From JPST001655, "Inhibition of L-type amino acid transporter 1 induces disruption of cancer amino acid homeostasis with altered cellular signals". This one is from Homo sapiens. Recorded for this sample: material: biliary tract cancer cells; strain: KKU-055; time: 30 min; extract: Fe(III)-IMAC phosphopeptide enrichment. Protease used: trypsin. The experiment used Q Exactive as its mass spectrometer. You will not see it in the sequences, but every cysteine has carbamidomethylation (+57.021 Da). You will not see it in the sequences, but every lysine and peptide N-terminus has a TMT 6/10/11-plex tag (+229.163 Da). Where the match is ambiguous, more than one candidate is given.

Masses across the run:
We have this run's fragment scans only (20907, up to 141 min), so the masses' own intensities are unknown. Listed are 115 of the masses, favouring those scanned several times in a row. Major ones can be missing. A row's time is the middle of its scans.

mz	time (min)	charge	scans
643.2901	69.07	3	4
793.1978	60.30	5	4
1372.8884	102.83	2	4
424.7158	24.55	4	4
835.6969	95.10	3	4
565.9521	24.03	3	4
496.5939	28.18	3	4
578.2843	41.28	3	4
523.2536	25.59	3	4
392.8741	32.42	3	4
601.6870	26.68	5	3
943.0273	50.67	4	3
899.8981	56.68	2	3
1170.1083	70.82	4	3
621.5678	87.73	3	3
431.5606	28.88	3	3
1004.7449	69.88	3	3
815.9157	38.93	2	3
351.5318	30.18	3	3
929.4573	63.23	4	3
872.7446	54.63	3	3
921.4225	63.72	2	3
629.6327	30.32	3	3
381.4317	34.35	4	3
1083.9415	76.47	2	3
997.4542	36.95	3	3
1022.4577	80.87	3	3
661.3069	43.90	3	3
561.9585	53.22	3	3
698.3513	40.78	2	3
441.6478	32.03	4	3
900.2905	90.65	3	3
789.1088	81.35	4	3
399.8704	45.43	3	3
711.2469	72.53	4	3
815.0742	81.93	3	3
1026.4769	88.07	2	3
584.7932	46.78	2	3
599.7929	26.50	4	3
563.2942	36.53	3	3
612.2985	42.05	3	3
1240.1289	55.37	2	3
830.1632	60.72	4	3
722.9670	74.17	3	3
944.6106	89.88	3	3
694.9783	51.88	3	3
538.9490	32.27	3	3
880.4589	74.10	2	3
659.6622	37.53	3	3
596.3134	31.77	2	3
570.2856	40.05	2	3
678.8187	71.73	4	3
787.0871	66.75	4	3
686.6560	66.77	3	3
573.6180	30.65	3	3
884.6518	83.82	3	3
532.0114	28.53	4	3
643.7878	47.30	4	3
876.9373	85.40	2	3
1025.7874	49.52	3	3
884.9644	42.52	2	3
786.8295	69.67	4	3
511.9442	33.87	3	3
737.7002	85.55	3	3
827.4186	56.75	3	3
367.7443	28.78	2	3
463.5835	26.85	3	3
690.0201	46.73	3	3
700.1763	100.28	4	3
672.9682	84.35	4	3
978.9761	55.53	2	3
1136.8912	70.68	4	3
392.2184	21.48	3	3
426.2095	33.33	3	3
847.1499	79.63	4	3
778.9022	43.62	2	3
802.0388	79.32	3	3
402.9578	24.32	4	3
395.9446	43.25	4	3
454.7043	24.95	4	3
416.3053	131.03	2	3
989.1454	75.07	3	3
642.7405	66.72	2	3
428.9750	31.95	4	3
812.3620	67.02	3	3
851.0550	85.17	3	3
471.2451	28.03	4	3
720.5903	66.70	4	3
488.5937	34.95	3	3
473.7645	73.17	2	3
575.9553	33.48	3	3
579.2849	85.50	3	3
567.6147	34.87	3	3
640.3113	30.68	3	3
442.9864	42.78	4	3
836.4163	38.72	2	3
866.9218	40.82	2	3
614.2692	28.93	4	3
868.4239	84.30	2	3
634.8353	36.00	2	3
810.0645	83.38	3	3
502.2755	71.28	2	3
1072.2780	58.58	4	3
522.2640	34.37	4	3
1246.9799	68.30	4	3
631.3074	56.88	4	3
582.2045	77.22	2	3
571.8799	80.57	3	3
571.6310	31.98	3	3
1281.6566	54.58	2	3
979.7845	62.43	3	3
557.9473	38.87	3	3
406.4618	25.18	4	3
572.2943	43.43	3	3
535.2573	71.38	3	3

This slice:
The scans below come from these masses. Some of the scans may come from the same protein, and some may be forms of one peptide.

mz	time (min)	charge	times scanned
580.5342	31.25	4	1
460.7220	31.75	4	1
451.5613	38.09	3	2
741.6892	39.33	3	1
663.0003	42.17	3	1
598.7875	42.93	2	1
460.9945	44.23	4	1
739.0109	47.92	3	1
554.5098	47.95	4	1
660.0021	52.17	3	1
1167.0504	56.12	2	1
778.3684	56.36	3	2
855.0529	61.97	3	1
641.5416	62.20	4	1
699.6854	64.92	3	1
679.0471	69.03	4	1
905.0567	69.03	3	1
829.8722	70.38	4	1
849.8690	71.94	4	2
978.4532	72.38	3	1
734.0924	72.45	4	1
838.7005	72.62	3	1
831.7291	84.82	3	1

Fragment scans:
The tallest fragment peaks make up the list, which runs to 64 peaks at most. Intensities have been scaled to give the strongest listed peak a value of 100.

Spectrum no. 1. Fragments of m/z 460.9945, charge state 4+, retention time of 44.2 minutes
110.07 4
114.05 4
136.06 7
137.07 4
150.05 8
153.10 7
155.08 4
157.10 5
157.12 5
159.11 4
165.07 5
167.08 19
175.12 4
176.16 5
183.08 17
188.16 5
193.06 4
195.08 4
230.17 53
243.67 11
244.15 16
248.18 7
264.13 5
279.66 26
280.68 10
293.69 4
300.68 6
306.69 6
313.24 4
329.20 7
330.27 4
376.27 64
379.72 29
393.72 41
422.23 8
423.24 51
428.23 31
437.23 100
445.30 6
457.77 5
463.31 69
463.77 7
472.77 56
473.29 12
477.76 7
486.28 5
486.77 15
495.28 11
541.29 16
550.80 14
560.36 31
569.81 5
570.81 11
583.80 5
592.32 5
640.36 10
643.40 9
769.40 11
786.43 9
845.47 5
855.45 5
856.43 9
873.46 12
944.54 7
Annotated peaks: 376.27 y1 | 463.31 y2 | 560.36 y3 | 280.68 y3++ | 279.66 b3++ | 329.20 b4++ | 786.43 b5 | 393.72 b5++ | 873.46 b6 | 437.23 b6++ | 486.77 b7++ | 550.80 b8++ | 445.30 y2-H2O | 643.40 y4-H3PO4 | 541.29 b3-NH3 | 640.36 b4-NH3 | 769.40 b5-NH3 | 855.45 b6-H2O | 856.43 b6-NH3 | 428.23 b6-H2O++ | 477.76 b7-H2O++ | 592.32 b9-H3PO4++ | 845.47 a6 | 230.17 cleaved tag
Sequence: GRDVESVQT[Phospho]PSK - high, 99%
Source protein: Proliferation marker protein Ki-67 (MKI67, P46013)

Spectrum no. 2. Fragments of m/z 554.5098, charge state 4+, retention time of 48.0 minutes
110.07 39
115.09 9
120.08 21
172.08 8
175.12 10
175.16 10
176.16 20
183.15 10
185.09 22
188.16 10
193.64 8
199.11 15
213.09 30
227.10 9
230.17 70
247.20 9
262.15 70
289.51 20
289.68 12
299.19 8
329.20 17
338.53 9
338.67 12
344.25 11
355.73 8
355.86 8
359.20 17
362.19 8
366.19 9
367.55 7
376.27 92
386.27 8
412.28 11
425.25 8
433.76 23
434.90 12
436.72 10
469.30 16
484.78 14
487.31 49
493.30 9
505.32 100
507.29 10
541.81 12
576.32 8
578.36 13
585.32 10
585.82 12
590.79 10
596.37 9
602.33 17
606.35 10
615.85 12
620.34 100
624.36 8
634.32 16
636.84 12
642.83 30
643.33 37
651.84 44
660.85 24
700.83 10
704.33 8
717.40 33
Annotated peaks: 376.27 y1 | 505.32 y2 | 620.34 y3 | 717.40 y4 | 359.20 y4++ | 386.27 b1 | 193.64 b1++ | 487.31 y2-H2O | 602.33 y3-H2O | 355.73 b4-H3PO4++ | 700.83 b10-H3PO4++ | 120.08 imm(F) | 230.17 cleaved tag
Sequence: RVS[Phospho]RSS[Phospho]FSSDPDEK - very low, 25% / RVS[Phospho]RSSFS[Phospho]SDPDEK - very low, 15% / RVS[Phospho]RS[Phospho]SFSSDPDEK - very low, 15% / RVS[Phospho]RSSFSS[Phospho]DPDEK - very low, 10%
Source protein: Proliferation marker protein Ki-67 (MKI67, P46013), if the peptide is right

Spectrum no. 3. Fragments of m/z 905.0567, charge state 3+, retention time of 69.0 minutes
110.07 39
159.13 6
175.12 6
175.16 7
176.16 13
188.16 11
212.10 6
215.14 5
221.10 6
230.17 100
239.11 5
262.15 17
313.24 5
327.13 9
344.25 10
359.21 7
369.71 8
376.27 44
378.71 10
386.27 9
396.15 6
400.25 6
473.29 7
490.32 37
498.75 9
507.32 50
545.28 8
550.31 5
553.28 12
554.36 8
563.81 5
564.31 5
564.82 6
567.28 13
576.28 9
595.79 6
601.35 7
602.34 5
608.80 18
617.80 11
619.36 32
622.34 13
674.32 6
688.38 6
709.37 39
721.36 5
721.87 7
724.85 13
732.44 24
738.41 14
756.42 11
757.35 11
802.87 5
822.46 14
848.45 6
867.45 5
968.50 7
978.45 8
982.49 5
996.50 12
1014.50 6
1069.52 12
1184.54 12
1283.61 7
Annotated peaks: 376.27 y1 | 507.32 y2 | 622.34 y3 | 709.37 y4 | 822.46 y5 | 982.49 y6 | 1069.52 y7 | 1184.54 y8 | 1283.61 y9 | 386.27 b1 | 554.36 b3-H2O | 721.36 b4-H2O | 756.42 b5-H3PO4 | 378.71 b5-H3PO4++ | 1014.50 b7-H3PO4 | 576.28 b8-H3PO4++ | 396.15 int EEH | 110.07 imm(H) | 230.17 cleaved tag
Sequence: RVSS[Phospho]DEEHT[Phospho]VDSCISDMK - low, 55% / RVS[Phospho]SDEEHT[Phospho]VDSCISDMK - low, 45%
Source protein: Ubiquitin carboxyl-terminal hydrolase 34 (USP34, Q70CQ2)

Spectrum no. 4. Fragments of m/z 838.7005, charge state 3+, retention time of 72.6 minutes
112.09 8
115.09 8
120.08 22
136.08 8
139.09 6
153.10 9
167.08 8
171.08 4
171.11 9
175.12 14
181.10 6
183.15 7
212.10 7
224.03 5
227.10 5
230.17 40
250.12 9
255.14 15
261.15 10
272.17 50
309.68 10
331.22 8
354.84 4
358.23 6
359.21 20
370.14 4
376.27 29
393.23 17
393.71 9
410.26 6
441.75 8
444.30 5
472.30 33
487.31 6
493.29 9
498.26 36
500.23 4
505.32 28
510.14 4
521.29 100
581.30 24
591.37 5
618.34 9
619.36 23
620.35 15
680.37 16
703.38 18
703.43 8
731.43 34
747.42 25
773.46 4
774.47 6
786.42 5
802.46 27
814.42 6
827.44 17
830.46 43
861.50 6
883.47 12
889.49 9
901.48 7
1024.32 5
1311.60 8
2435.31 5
Annotated peaks: 376.27 y1 | 505.32 y2 | 620.35 y3 | 500.23 y6++ | 359.21 b1 | 472.30 b2 | 619.36 b3 | 747.42 b4 | 487.31 y2-H2O | 703.38 y4-H3PO4 | 901.48 y6-H3PO4 | 830.46 b5-H3PO4 | 331.22 a1 | 444.30 a2 | 591.37 a3 | 120.08 imm(F) | 230.17 cleaved tag
Sequence: ELFQT[Phospho]PCTDNPTT[Phospho]DEK - fairly high, 90% / ELFQT[Phospho]PCTDNPT[Phospho]TDEK - very low, 5%
Source protein: Proliferation marker protein Ki-67 (MKI67, P46013)

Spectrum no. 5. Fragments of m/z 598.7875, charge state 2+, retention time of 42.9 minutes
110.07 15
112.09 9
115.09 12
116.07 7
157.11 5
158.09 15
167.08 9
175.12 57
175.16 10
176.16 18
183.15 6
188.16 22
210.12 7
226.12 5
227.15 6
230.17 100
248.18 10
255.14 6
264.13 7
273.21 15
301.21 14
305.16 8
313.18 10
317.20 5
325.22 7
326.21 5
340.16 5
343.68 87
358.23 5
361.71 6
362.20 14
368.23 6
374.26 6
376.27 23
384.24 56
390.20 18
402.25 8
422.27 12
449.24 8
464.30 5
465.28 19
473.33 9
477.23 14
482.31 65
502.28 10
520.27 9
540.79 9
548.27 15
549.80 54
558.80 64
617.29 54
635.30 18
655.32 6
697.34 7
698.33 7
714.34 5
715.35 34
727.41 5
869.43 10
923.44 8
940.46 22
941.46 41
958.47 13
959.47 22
Annotated peaks: 175.12 y1 | 482.31 y4 | 390.20 b1 | 477.23 b2 | 548.27 b3 | 157.11 y1-H2O | 158.09 y1-NH3 | 368.23 y3-NH3 | 464.30 y4-H2O | 465.28 y4-NH3 | 617.29 b4-H3PO4 | 714.34 b5-H3PO4 | 362.20 a1 | 449.24 a2 | 520.27 a3 | 549.80 precursor-H3PO4++ | 112.09 imm(R-NH3) | 230.17 cleaved tag
Sequence: CSAS[Phospho]PPLR - high, 99%
Source protein: Proliferation marker protein Ki-67 (MKI67, P46013)

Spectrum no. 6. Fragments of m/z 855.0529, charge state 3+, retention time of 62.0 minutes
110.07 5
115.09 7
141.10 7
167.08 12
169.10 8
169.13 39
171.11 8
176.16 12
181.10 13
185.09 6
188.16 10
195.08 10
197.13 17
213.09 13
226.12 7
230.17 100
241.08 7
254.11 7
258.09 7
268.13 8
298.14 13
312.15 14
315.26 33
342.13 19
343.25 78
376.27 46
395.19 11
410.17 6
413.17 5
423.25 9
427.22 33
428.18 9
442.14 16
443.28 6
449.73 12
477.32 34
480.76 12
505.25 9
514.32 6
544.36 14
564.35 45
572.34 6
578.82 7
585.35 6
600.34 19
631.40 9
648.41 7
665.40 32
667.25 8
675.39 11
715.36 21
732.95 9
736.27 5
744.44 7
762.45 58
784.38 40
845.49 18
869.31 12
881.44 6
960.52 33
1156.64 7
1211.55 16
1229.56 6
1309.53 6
Annotated peaks: 376.27 y1 | 477.32 y2 | 564.35 y3 | 665.40 y4 | 762.45 y5 | 343.25 b1 | 600.34 b3 | 715.36 b4 | 1309.53 b9 | 744.44 y5-H2O | 845.49 y6-H3PO4 | 423.25 y6-H3PO4++ | 960.52 y7-H3PO4 | 480.76 y7-H3PO4++ | 1156.64 y9-H3PO4 | 578.82 y9-H3PO4++ | 784.38 b5-H3PO4 | 881.44 b6-H3PO4 | 1211.55 b9-H3PO4 | 315.26 a1 | 572.34 a3 | 169.13 int PV-CO | 185.09 int DP-CO | 197.13 int PV | 213.09 int DP | 226.12 int PQ | 258.09 int PC | 312.15 int DPV | 428.18 int PQSD | 230.17 cleaved tag
Sequence: IPCDS[Phospho]PQSDPVDT[Phospho]PTSTK - high, 99%
Source protein: Proliferation marker protein Ki-67 (MKI67, P46013)

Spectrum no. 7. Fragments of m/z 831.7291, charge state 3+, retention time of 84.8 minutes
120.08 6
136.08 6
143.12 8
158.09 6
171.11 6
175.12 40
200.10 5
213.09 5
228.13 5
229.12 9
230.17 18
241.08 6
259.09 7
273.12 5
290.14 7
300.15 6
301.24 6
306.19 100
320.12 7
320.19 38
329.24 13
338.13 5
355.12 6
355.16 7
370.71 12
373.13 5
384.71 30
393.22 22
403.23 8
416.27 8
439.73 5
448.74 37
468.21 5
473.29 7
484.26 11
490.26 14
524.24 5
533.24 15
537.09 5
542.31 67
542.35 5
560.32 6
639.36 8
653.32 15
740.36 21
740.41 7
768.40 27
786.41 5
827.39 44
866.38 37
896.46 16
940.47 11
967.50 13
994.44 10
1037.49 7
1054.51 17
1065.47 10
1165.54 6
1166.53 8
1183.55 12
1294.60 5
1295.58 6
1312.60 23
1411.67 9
Annotated peaks: nothing assigned
Sequence: unidentified

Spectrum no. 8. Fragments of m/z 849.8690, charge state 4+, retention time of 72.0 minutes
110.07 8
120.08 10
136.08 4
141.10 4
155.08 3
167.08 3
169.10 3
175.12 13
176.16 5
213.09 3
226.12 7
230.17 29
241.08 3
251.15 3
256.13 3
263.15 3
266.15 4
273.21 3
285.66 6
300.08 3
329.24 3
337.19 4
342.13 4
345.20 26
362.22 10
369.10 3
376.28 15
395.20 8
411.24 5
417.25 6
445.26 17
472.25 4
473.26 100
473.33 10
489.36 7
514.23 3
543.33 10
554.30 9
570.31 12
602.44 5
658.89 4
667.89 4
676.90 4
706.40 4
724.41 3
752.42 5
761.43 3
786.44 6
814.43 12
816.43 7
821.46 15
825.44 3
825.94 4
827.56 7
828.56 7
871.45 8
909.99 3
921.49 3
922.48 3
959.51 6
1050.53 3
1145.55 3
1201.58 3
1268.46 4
Annotated peaks: 175.12 y1 | 417.25 y3 | 554.30 y4 | 724.41 y6 | 821.46 y7 | 411.24 y7++ | 345.20 b1 | 473.26 b2 | 570.31 b3 | 814.43 b5 | 871.45 b6 | 706.40 y6-H2O | 667.89 y10-H3PO4++ | 825.44 y13-H3PO4++ | 445.26 a2 | 786.44 a5 | 155.08 int PG | 226.12 int QP | 251.15 int IH | 514.23 int PPFGD | 110.07 imm(H) | 120.08 imm(F) | 230.17 cleaved tag | 825.94 y13-H3PO4++ isotope
Sequence: DQPPFGDS[Phospho]DDS[Phospho]VEADKSS[Phospho]PGIHLER - fairly high, 85% / DQPPFGDS[Phospho]DDS[Phospho]VEADKS[Phospho]SPGIHLER - very low, 15%
Source protein: Mediator of DNA damage checkpoint protein 1 (MDC1, Q14676)

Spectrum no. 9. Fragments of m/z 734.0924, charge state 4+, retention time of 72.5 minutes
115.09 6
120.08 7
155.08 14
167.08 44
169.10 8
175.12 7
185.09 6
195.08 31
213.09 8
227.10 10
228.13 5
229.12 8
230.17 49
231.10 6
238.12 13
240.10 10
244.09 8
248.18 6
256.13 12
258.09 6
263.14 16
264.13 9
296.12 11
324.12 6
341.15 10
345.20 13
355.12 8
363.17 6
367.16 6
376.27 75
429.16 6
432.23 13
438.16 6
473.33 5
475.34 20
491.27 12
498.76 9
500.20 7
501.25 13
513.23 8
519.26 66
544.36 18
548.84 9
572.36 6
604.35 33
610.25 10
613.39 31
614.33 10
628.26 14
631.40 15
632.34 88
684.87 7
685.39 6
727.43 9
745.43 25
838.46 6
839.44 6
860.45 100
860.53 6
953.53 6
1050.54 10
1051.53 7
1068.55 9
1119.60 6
Annotated peaks: 376.27 y1 | 475.34 y2 | 345.20 b1 | 432.23 b2 | 519.26 b3 | 632.34 b4 | 745.43 b5 | 860.45 b6 | 544.36 y3-H3PO4 | 631.40 y4-H3PO4 | 610.25 y8-NH3++ | 501.25 b3-H2O | 614.33 b4-H2O | 491.27 a3 | 604.35 a4 | 155.08 int PG | 185.09 int DP-CO | 213.09 int DP | 227.10 int PE | 229.12 int ID | 231.10 int TE | 238.12 int PGT-H2O | 244.09 int QD | 256.13 int PGT | 341.15 int PEN | 513.23 int PGTEQ | 628.26 int PGTEQD | 230.17 cleaved tag
Sequence: DSSIIDPGTEQDLPS[Phospho]PENSS[Phospho]VK - medium, 70% / DSSIIDPGT[Phospho]EQDLPSPENSS[Phospho]VK - very low, 10%
Source protein: Ubiquitin carboxyl-terminal hydrolase 34 (USP34, Q70CQ2)

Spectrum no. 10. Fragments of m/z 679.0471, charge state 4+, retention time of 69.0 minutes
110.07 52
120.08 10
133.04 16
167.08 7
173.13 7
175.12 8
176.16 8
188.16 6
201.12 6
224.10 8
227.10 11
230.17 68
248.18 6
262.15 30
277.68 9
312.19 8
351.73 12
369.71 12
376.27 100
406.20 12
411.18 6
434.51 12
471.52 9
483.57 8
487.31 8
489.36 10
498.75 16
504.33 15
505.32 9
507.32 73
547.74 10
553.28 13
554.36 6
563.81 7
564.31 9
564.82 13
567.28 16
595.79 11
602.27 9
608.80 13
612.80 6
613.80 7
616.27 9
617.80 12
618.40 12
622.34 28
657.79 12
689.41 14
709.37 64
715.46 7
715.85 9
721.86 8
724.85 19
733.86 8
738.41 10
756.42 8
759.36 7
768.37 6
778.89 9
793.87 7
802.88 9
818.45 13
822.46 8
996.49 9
Annotated peaks: 376.27 y1 | 507.32 y2 | 622.34 y3 | 709.37 y4 | 822.46 y5 | 554.36 b3-H3PO4 | 277.68 b3-H3PO4++ | 547.74 b7-H3PO4++ | 616.27 b8-H3PO4++ | 110.07 imm(H) | 133.04 imm(C(cam)) | 230.17 cleaved tag
Sequence: RVS[Phospho]S[Phospho]DEEHTVDSCISDMK - medium, 80%
Source protein: Ubiquitin carboxyl-terminal hydrolase 34 (USP34, Q70CQ2), if the peptide is right

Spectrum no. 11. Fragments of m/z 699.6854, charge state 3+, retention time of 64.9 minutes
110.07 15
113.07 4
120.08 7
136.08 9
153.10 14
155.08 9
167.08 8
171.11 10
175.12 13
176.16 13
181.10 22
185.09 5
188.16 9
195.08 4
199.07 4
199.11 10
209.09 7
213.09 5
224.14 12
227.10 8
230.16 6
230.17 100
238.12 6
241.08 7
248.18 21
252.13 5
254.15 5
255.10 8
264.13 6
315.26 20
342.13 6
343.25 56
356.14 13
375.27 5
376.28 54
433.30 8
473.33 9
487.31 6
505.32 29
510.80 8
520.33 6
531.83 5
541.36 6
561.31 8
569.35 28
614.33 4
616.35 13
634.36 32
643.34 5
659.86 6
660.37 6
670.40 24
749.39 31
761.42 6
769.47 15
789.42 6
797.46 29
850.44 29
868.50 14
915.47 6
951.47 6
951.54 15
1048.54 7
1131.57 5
Annotated peaks: 376.28 y1 | 505.32 y2 | 634.36 y3 | 749.39 y4 | 850.44 y5 | 1048.54 y7 | 343.25 b1 | 569.35 b3 | 797.46 b5 | 868.50 b6 | 487.31 y2-H2O | 616.35 y3-H2O | 1131.57 y8-H3PO4 | 951.54 b7-H3PO4 | 315.26 a1 | 541.36 a3 | 769.47 a5 | 171.11 int VA | 181.10 int PT-H2O | 199.11 int PT | 209.09 int PE-H2O | 227.10 int PE | 356.14 int PEE | 230.17 cleaved tag
Sequence: LPEEVAT[Phospho]PTTDEEK - high, 98%
Source protein: DNA-directed RNA polymerase I subunit RPA1 (POLR1A, O95602)

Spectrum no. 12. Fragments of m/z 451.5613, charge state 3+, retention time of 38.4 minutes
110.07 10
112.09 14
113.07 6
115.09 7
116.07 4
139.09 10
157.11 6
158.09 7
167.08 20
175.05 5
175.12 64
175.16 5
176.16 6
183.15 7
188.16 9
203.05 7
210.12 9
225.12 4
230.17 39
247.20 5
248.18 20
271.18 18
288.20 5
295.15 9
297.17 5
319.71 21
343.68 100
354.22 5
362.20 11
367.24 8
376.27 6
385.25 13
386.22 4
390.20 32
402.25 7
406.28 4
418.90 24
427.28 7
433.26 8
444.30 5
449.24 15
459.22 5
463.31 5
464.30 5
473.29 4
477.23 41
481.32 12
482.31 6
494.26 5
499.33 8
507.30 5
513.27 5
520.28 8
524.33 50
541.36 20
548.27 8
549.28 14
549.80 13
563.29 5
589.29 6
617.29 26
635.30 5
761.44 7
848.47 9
Against scan 5, the neutral mass is about 156.10 Da heavier. Recurring here: scan 5's b1, b2, b3 and y1.
Annotated peaks: 175.12 y1 | 444.30 y3 | 541.36 y4 | 271.18 y4++ | 319.71 y5++ | 390.20 b1 | 477.23 b2 | 548.27 b3 | 157.11 y1-H2O | 158.09 y1-NH3 | 427.28 y3-NH3 | 524.33 y4-NH3 | 354.22 y6-H3PO4++ | 459.22 b2-H2O | 617.29 b4-H3PO4 | 362.20 a1 | 449.24 a2 | 520.28 a3 | 418.90 precursor-H3PO4+++ | 367.24 int PLR | 464.30 int PPLR | 112.09 imm(R-NH3) | 230.17 cleaved tag
Sequence: CSAS[Phospho]PPLRR - high, 99%
Source protein: Proliferation marker protein Ki-67 (MKI67, P46013)

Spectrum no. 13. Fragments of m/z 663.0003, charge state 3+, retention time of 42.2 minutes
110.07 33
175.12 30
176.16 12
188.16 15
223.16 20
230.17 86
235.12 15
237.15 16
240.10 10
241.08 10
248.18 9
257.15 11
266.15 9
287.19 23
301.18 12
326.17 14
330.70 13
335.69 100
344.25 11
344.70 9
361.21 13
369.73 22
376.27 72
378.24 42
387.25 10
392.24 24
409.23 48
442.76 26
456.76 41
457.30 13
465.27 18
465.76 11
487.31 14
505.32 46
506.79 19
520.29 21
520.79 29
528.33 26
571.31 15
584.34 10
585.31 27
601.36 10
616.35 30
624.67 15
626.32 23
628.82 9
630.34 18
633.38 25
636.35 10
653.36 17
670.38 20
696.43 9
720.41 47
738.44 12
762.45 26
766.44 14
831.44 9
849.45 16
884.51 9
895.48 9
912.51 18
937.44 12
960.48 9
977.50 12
Annotated peaks: 376.27 y1 | 505.32 y2 | 633.38 y3 | 720.41 y4 | 849.45 y5 | 977.50 y6 | 237.15 b2++ | 601.36 b3 | 301.18 b3++ | 487.31 y2-H2O | 616.35 y3-NH3 | 831.44 y5-H2O | 960.48 y6-NH3 | 584.34 b3-NH3 | 670.38 b4-H3PO4 | 335.69 b4-H3PO4++ | 392.24 b5-H3PO4++ | 912.51 b6-H3PO4 | 456.76 b6-H3PO4++ | 520.79 b7-H3PO4++ | 585.31 b8-H3PO4++ | 628.82 b9-H3PO4++ | 630.34 precursor-H3PO4+++ | 230.17 cleaved tag
Sequence: RSQS[Phospho]IEQESQEK - high, 99%
Source protein: Pre-mRNA-splicing factor 38B (PRPF38B, Q5VTL8)

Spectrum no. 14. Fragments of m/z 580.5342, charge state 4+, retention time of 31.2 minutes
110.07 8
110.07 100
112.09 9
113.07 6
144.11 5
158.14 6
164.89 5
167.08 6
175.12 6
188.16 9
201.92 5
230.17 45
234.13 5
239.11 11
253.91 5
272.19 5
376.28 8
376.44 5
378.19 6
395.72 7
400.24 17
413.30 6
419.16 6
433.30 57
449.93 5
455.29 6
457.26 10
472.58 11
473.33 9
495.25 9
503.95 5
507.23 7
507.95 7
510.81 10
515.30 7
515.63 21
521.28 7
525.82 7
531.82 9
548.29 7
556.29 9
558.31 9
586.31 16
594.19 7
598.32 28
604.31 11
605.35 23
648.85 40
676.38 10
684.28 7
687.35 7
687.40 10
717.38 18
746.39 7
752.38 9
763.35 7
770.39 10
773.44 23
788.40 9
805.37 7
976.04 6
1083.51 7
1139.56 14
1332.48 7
Annotated peaks: 376.28 y1 | 433.30 y2 | 605.35 y4 | 676.38 y5 | 773.44 y6 | 598.32 y9++ | 648.85 y10++ | 717.38 y11++ | 684.28 b4 | 521.28 y8-NH3++ | 400.24 b2-H3PO4 | 457.26 b3-H3PO4 | 586.31 b4-H3PO4 | 687.35 b5-H3PO4 | 788.40 b6-H3PO4 | 239.11 int TH | 110.07 imm(H) | 112.09 imm(R-NH3) | 230.17 cleaved tag
Sequence: TS[Phospho]GETTHTHREPAGDGK - low, 55% / T[Phospho]SGETTHTHREPAGDGK - low, 45%
Source protein: Proliferation marker protein Ki-67 (MKI67, P46013)

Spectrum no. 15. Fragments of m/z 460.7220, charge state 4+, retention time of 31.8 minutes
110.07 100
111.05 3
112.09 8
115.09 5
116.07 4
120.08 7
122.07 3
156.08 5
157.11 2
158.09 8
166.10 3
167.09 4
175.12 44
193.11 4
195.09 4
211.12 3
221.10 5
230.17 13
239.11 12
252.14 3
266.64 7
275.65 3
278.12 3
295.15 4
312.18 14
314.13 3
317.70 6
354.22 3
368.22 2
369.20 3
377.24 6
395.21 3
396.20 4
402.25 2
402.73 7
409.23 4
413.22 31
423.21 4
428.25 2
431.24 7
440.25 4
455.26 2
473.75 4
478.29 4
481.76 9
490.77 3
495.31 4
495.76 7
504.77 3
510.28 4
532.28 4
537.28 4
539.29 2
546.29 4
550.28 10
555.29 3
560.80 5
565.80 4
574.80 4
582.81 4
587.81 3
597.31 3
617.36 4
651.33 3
Annotated peaks: 175.12 y1 | 312.18 y2 | 413.22 y3 | 550.28 y4 | 275.65 y4++ | 651.33 y5 | 377.24 b1 | 478.29 b2 | 317.70 b3++ | 368.22 b4++ | 157.11 y1-H2O | 158.09 y1-NH3 | 295.15 y2-NH3 | 395.21 y3-H2O | 396.20 y3-NH3 | 532.28 y4-H2O | 266.64 y4-H2O++ | 617.36 b3-NH3 | 402.73 b5-H3PO4++ | 431.24 b6-H3PO4++ | 495.76 b7-H3PO4++ | 546.29 b8-H3PO4++ | 211.12 int TH-CO | 221.10 int TH-H2O | 239.11 int TH | 110.07 imm(H) | 112.09 imm(R-NH3) | 120.08 imm(F) | 230.17 cleaved tag
Sequence: FTRTS[Phospho]GETTHTHR - medium, 70% / FTRT[Phospho]SGETTHTHR - very low, 20% / FTRTSGET[Phospho]THTHR - very low, 10%
Source protein: Proliferation marker protein Ki-67 (MKI67, P46013)

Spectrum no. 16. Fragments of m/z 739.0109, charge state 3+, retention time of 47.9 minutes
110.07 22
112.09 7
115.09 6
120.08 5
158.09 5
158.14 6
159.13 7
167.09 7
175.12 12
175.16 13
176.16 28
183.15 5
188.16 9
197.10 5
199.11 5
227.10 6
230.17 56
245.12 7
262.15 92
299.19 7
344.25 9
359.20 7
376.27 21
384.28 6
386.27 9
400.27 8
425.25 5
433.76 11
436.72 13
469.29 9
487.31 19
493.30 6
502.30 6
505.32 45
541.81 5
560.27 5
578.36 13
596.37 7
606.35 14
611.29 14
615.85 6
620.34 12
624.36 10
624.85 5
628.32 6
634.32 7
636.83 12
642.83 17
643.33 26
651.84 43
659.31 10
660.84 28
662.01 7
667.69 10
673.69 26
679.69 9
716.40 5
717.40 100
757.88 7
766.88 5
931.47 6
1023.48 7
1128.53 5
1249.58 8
Annotated peaks: 376.27 y1 | 505.32 y2 | 620.34 y3 | 717.40 y4 | 359.20 y4++ | 386.27 b1 | 487.31 y2-H2O | 112.09 imm(R-NH3) | 120.08 imm(F) | 230.17 cleaved tag
Sequence: RVSRSSFS[Phospho]S[Phospho]DPDEK - very low, 30% / RVS[Phospho]RSSFSS[Phospho]DPDEK - very low, 10% / RVSRS[Phospho]SFSS[Phospho]DPDEK - very low, 10% / RVSRSS[Phospho]FSS[Phospho]DPDEK - very low, 10%
Source protein: Proliferation marker protein Ki-67 (MKI67, P46013), if the peptide is right

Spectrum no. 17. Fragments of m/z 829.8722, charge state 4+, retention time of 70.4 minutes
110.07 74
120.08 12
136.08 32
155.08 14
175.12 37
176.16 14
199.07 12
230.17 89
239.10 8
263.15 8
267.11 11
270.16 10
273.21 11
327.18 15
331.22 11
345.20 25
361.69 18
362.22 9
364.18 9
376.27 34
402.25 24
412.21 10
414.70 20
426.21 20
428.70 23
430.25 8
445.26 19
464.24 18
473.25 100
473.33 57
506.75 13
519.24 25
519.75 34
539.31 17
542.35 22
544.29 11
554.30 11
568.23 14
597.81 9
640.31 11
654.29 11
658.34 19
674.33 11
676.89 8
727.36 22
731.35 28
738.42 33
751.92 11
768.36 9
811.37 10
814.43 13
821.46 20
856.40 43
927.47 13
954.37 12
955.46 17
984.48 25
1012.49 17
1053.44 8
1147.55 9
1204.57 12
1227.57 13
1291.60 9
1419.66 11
Compared with scan 8, this peptide measures about 79.99 Da lighter. Recurring here: scan 8's b1, b2, b5, y1, y4 and y7.
Annotated peaks: 175.12 y1 | 554.30 y4 | 821.46 y7 | 676.89 y10++ | 345.20 b1 | 473.25 b2 | 814.43 b5 | 445.26 a2 | 110.07 imm(H) | 120.08 imm(F) | 230.17 cleaved tag
Sequence: DQPPFGDS[Phospho]DDS[Phospho]VEADKSSPGIHLER - low, 50% / DQPPFGDS[Phospho]DDSVEADKSS[Phospho]PGIHLER - very low, 5%
Source protein: Mediator of DNA damage checkpoint protein 1 (MDC1, Q14676), if the peptide is right

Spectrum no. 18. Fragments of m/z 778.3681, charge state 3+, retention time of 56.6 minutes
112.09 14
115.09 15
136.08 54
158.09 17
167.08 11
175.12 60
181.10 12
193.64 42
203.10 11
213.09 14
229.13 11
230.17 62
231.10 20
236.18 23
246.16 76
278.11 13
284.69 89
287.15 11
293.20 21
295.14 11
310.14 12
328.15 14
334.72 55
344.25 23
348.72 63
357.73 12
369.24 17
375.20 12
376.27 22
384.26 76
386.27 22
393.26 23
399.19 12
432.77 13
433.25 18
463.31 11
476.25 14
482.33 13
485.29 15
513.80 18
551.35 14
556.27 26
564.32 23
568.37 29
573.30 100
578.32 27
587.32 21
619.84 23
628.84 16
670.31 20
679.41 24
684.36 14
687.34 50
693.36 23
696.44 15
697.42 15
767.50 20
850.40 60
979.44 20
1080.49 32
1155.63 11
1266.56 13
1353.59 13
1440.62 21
Annotated peaks: 175.12 y1 | 246.16 y2 | 375.20 y3 | 476.25 y4 | 573.30 y5 | 287.15 y5++ | 687.34 y6 | 850.40 y7 | 979.44 y8 | 1080.49 y9 | 1266.56 y11 | 1353.59 y12 | 1440.62 y13 | 386.27 b1 | 193.64 b1++ | 158.09 y1-NH3 | 229.13 y2-NH3 | 556.27 y5-NH3 | 670.31 y6-NH3 | 482.33 b2-NH3 | 568.37 b3-H3PO4 | 284.69 b3-H3PO4++ | 696.44 b4-H3PO4 | 348.72 b4-H3PO4++ | 485.29 b7-H3PO4++ | 513.80 b8-H3PO4++ | 1155.63 b9-H3PO4 | 578.32 b9-H3PO4++ | 628.84 b10-H3PO4++ | 693.36 b11-H3PO4++ | 203.10 int ET-CO | 213.09 int ET-H2O | 231.10 int ET | 278.11 int YN | 310.14 int PTE-H2O | 328.15 int PTE | 399.19 int PTEA | 112.09 imm(R-NH3) | 136.08 imm(Y) | 230.17 cleaved tag
Sequence: RIS[Phospho]QVSSGETEYNPTEAR - high, 99%
Source protein: Neurobeachin-like protein 2 (NBEAL2, Q6ZNJ1)

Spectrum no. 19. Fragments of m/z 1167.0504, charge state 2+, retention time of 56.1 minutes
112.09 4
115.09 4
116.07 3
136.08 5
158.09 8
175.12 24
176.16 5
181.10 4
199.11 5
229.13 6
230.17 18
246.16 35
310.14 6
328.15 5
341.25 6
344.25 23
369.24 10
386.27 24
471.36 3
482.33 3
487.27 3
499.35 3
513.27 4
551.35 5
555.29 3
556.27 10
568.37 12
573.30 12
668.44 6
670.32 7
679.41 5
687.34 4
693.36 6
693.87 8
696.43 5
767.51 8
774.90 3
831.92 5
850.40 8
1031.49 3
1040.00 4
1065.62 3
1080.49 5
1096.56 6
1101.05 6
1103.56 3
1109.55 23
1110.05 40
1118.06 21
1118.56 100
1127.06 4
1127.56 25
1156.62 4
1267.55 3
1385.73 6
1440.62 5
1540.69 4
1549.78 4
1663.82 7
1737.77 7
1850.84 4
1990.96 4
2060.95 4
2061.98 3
The same neutral mass as scan 18, in a different charge state. Recurring here: scan 18's b1, y1, y2, y5, y6, y7, y9 and y13.
Annotated peaks: 175.12 y1 | 246.16 y2 | 573.30 y5 | 687.34 y6 | 850.40 y7 | 1080.49 y9 | 1440.62 y13 | 386.27 b1 | 499.35 b2 | 158.09 y1-NH3 | 229.13 y2-NH3 | 555.29 y5-H2O | 556.27 y5-NH3 | 670.32 y6-NH3 | 482.33 b2-NH3 | 568.37 b3-H3PO4 | 696.43 b4-H3PO4 | 1385.73 b11-H3PO4 | 693.36 b11-H3PO4++ | 774.90 b12-H3PO4++ | 831.92 b13-H3PO4++ | 471.36 a2 | 1118.06 precursor-H3PO4++ | 310.14 int PTE-H2O | 328.15 int PTE | 112.09 imm(R-NH3) | 136.08 imm(Y) | 230.17 cleaved tag | 693.87 b11-H3PO4++ isotope
Sequence: RIS[Phospho]QVSSGETEYNPTEAR - high, 99%
Source protein: Neurobeachin-like protein 2 (NBEAL2, Q6ZNJ1)

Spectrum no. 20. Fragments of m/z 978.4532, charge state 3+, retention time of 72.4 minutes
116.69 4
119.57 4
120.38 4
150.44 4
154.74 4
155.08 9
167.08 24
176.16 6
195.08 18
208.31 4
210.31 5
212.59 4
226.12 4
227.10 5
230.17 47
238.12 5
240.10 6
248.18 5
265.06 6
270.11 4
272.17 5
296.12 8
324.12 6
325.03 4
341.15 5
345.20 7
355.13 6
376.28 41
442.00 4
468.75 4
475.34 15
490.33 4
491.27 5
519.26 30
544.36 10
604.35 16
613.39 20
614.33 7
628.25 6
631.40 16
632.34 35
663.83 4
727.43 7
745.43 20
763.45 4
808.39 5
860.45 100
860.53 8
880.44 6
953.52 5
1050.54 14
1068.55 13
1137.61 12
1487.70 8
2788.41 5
Annotated peaks: 376.28 y1 | 475.34 y2 | 345.20 b1 | 519.26 b3 | 632.34 b4 | 745.43 b5 | 860.45 b6 | 1487.70 b12 | 544.36 y3-H3PO4 | 631.40 y4-H3PO4 | 614.33 b4-H2O | 491.27 a3 | 604.35 a4 | 155.08 int PG | 227.10 int PE | 265.06 int PS[Phospho] | 270.11 int DPG | 341.15 int PEN | 628.25 int PGTEQD | 230.17 cleaved tag
Sequence: DSSIIDPGTEQDLPS[Phospho]PENSS[Phospho]VK - medium, 80% / DSSIIDPGTEQDLPS[Phospho]PENS[Phospho]SVK - very low, 5%
Source protein: Ubiquitin carboxyl-terminal hydrolase 34 (USP34, Q70CQ2)

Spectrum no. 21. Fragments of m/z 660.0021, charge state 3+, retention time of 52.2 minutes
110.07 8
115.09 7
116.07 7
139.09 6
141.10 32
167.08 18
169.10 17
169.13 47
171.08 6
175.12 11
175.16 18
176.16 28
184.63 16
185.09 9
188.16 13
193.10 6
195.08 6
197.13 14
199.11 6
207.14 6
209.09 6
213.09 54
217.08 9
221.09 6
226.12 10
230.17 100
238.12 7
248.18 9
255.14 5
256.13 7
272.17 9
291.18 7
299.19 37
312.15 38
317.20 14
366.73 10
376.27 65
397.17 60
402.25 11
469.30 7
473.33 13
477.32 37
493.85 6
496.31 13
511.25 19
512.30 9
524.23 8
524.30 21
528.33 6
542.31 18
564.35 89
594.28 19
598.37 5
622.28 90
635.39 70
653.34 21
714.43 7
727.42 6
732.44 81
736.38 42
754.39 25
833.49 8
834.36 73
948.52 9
Annotated peaks: 376.27 y1 | 477.32 y2 | 564.35 y3 | 635.39 y4 | 732.44 y5 | 366.73 y5++ | 833.49 y6 | 948.52 y7 | 524.30 y8++ | 397.17 b1 | 622.28 b3 | 834.36 b5 | 714.43 y5-H2O | 736.38 b5-H3PO4 | 594.28 a3 | 141.10 int PA-CO | 169.10 int PA | 169.13 int PV-CO | 185.09 int PD-CO | 197.13 int PV | 199.11 int TP | 213.09 int PD | 217.08 int DT | 226.12 int PQ | 238.12 int PAS-H2O | 256.13 int PAS | 312.15 int DPV | 524.23 int PDPVD | 230.17 cleaved tag
Sequence: S[Phospho]PQPDPVDTPASTK - high, 98%
Source protein: Proliferation marker protein Ki-67 (MKI67, P46013)

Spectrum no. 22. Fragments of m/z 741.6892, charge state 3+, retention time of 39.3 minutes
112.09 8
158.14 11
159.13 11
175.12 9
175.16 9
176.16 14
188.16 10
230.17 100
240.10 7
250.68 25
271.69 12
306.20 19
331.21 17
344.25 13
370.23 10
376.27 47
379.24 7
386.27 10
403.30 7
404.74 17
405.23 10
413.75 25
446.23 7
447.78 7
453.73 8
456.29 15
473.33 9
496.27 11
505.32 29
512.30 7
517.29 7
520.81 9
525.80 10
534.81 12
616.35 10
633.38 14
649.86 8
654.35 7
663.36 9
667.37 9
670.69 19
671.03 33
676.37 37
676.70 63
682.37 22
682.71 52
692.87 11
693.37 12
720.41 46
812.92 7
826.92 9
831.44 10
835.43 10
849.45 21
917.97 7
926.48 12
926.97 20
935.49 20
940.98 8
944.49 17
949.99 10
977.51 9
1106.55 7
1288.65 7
Against scan 13, this peptide measures about 236.07 Da heavier. The peaks in common include that scan's y1, y2, y3, y4, y5 and y6.
Annotated peaks: 376.27 y1 | 505.32 y2 | 633.38 y3 | 720.41 y4 | 849.45 y5 | 977.51 y6 | 1106.55 y7 | 386.27 b1 | 271.69 b2++ | 616.35 y3-NH3 | 831.44 y5-H2O | 1288.65 y9-H3PO4 | 306.20 b3-H3PO4++ | 370.23 b4-H3PO4++ | 453.73 b5-H3PO4++ | 112.09 imm(R-NH3) | 230.17 cleaved tag
Sequence: RRS[Phospho]QS[Phospho]IEQESQEK - low, 50% / RRS[Phospho]QSIEQES[Phospho]QEK - low, 45%
Source protein: Pre-mRNA-splicing factor 38B (PRPF38B, Q5VTL8)

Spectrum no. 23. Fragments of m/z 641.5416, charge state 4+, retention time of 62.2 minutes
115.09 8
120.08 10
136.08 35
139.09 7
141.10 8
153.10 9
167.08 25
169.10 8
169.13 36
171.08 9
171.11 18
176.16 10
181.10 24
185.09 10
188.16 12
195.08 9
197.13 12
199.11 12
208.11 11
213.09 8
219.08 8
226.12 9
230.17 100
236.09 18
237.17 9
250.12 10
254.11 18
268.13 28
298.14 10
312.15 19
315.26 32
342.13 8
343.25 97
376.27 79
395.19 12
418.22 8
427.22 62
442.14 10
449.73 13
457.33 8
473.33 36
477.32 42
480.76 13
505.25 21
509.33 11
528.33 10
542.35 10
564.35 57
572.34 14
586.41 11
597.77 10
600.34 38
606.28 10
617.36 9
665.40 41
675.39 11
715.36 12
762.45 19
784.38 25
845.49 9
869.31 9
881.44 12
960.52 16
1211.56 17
The same neutral mass as scan 6, in a different charge state and at about the same time. The peaks in common include that scan's b1, b3, b4, y1, y2, y3, y4 and y5.
Annotated peaks: 376.27 y1 | 477.32 y2 | 564.35 y3 | 665.40 y4 | 762.45 y5 | 343.25 b1 | 600.34 b3 | 715.36 b4 | 845.49 y6-H3PO4 | 960.52 y7-H3PO4 | 480.76 y7-H3PO4++ | 784.38 b5-H3PO4 | 881.44 b6-H3PO4 | 1211.56 b9-H3PO4 | 315.26 a1 | 572.34 a3 | 169.13 int PV-CO | 171.11 int PT-CO | 181.10 int PT-H2O | 185.09 int DP-CO | 197.13 int PV | 199.11 int PT | 213.09 int DP | 226.12 int PQ | 312.15 int DPV | 230.17 cleaved tag
Sequence: IPCDS[Phospho]PQSDPVDT[Phospho]PTSTK - high, 98%
Source protein: Proliferation marker protein Ki-67 (MKI67, P46013)

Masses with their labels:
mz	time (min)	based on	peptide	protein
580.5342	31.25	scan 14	TS[Phospho]GETTHTHREPAGDGK (site uncertain)	MKI67
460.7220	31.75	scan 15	FTRTS[Phospho]GETTHTHR (site uncertain)	MKI67
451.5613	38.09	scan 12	CSAS[Phospho]PPLRR	MKI67
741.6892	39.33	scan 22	RRS[Phospho]QS[Phospho]IEQESQEK (site uncertain)	PRPF38B
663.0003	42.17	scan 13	RSQS[Phospho]IEQESQEK	PRPF38B
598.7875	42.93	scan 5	CSAS[Phospho]PPLR	MKI67
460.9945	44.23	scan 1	GRDVESVQT[Phospho]PSK	MKI67
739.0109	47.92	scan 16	RVSRSSFS[Phospho]S[Phospho]DPDEK (only a guess)	MKI67, if the peptide is right
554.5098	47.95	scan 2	RVS[Phospho]RSS[Phospho]FSSDPDEK (only a guess)	MKI67, if the peptide is right
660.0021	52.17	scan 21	S[Phospho]PQPDPVDTPASTK	MKI67
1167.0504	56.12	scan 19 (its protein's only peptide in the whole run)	RIS[Phospho]QVSSGETEYNPTEAR	NBEAL2 (rests on one peptide)
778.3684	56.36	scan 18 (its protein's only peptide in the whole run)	RIS[Phospho]QVSSGETEYNPTEAR	NBEAL2 (rests on one peptide)
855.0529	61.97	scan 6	IPCDS[Phospho]PQSDPVDT[Phospho]PTSTK	MKI67
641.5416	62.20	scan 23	IPCDS[Phospho]PQSDPVDT[Phospho]PTSTK	MKI67
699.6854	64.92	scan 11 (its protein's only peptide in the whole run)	LPEEVAT[Phospho]PTTDEEK	POLR1A (rests on one peptide)
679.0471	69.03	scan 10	RVS[Phospho]S[Phospho]DEEHTVDSCISDMK (uncertain)	USP34, if the peptide is right
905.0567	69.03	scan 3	RVSS[Phospho]DEEHT[Phospho]VDSCISDMK (site uncertain)	USP34
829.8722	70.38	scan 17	DQPPFGDS[Phospho]DDS[Phospho]VEADKSSPGIHLER (uncertain)	MDC1, if the peptide is right
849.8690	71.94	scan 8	DQPPFGDS[Phospho]DDS[Phospho]VEADKSS[Phospho]PGIHLER (site uncertain)	MDC1
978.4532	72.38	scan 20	DSSIIDPGTEQDLPS[Phospho]PENSS[Phospho]VK (site uncertain)	USP34
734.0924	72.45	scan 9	DSSIIDPGTEQDLPS[Phospho]PENSS[Phospho]VK (site uncertain)	USP34
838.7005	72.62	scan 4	ELFQT[Phospho]PCTDNPTT[Phospho]DEK (site uncertain)	MKI67
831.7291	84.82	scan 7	unlabelled	-

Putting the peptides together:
- Scans 1, 4, 5, 6, 12, 14, 15, 21 and 23: 8 peptides of Proliferation marker protein Ki-67 (MKI67, P46013). These scans cover residues 320-331, 824-832, 1044-1063, 1249-1266, 1837-1852 and 2344-2357 of its 3256 residues. Scans 2 and 16 may belong here too.
- Scans 3, 9 and 20: 2 peptides of Ubiquitin carboxyl-terminal hydrolase 34 (USP34, Q70CQ2). These scans cover residues 3356-3373 and 3392-3413 of its 3546 residues. Scan 10 may belong here too.
- Scans 13 and 22: 2 peptides of Pre-mRNA-splicing factor 38B (PRPF38B, Q5VTL8). These scans cover residues 525-537 of its 546 residues.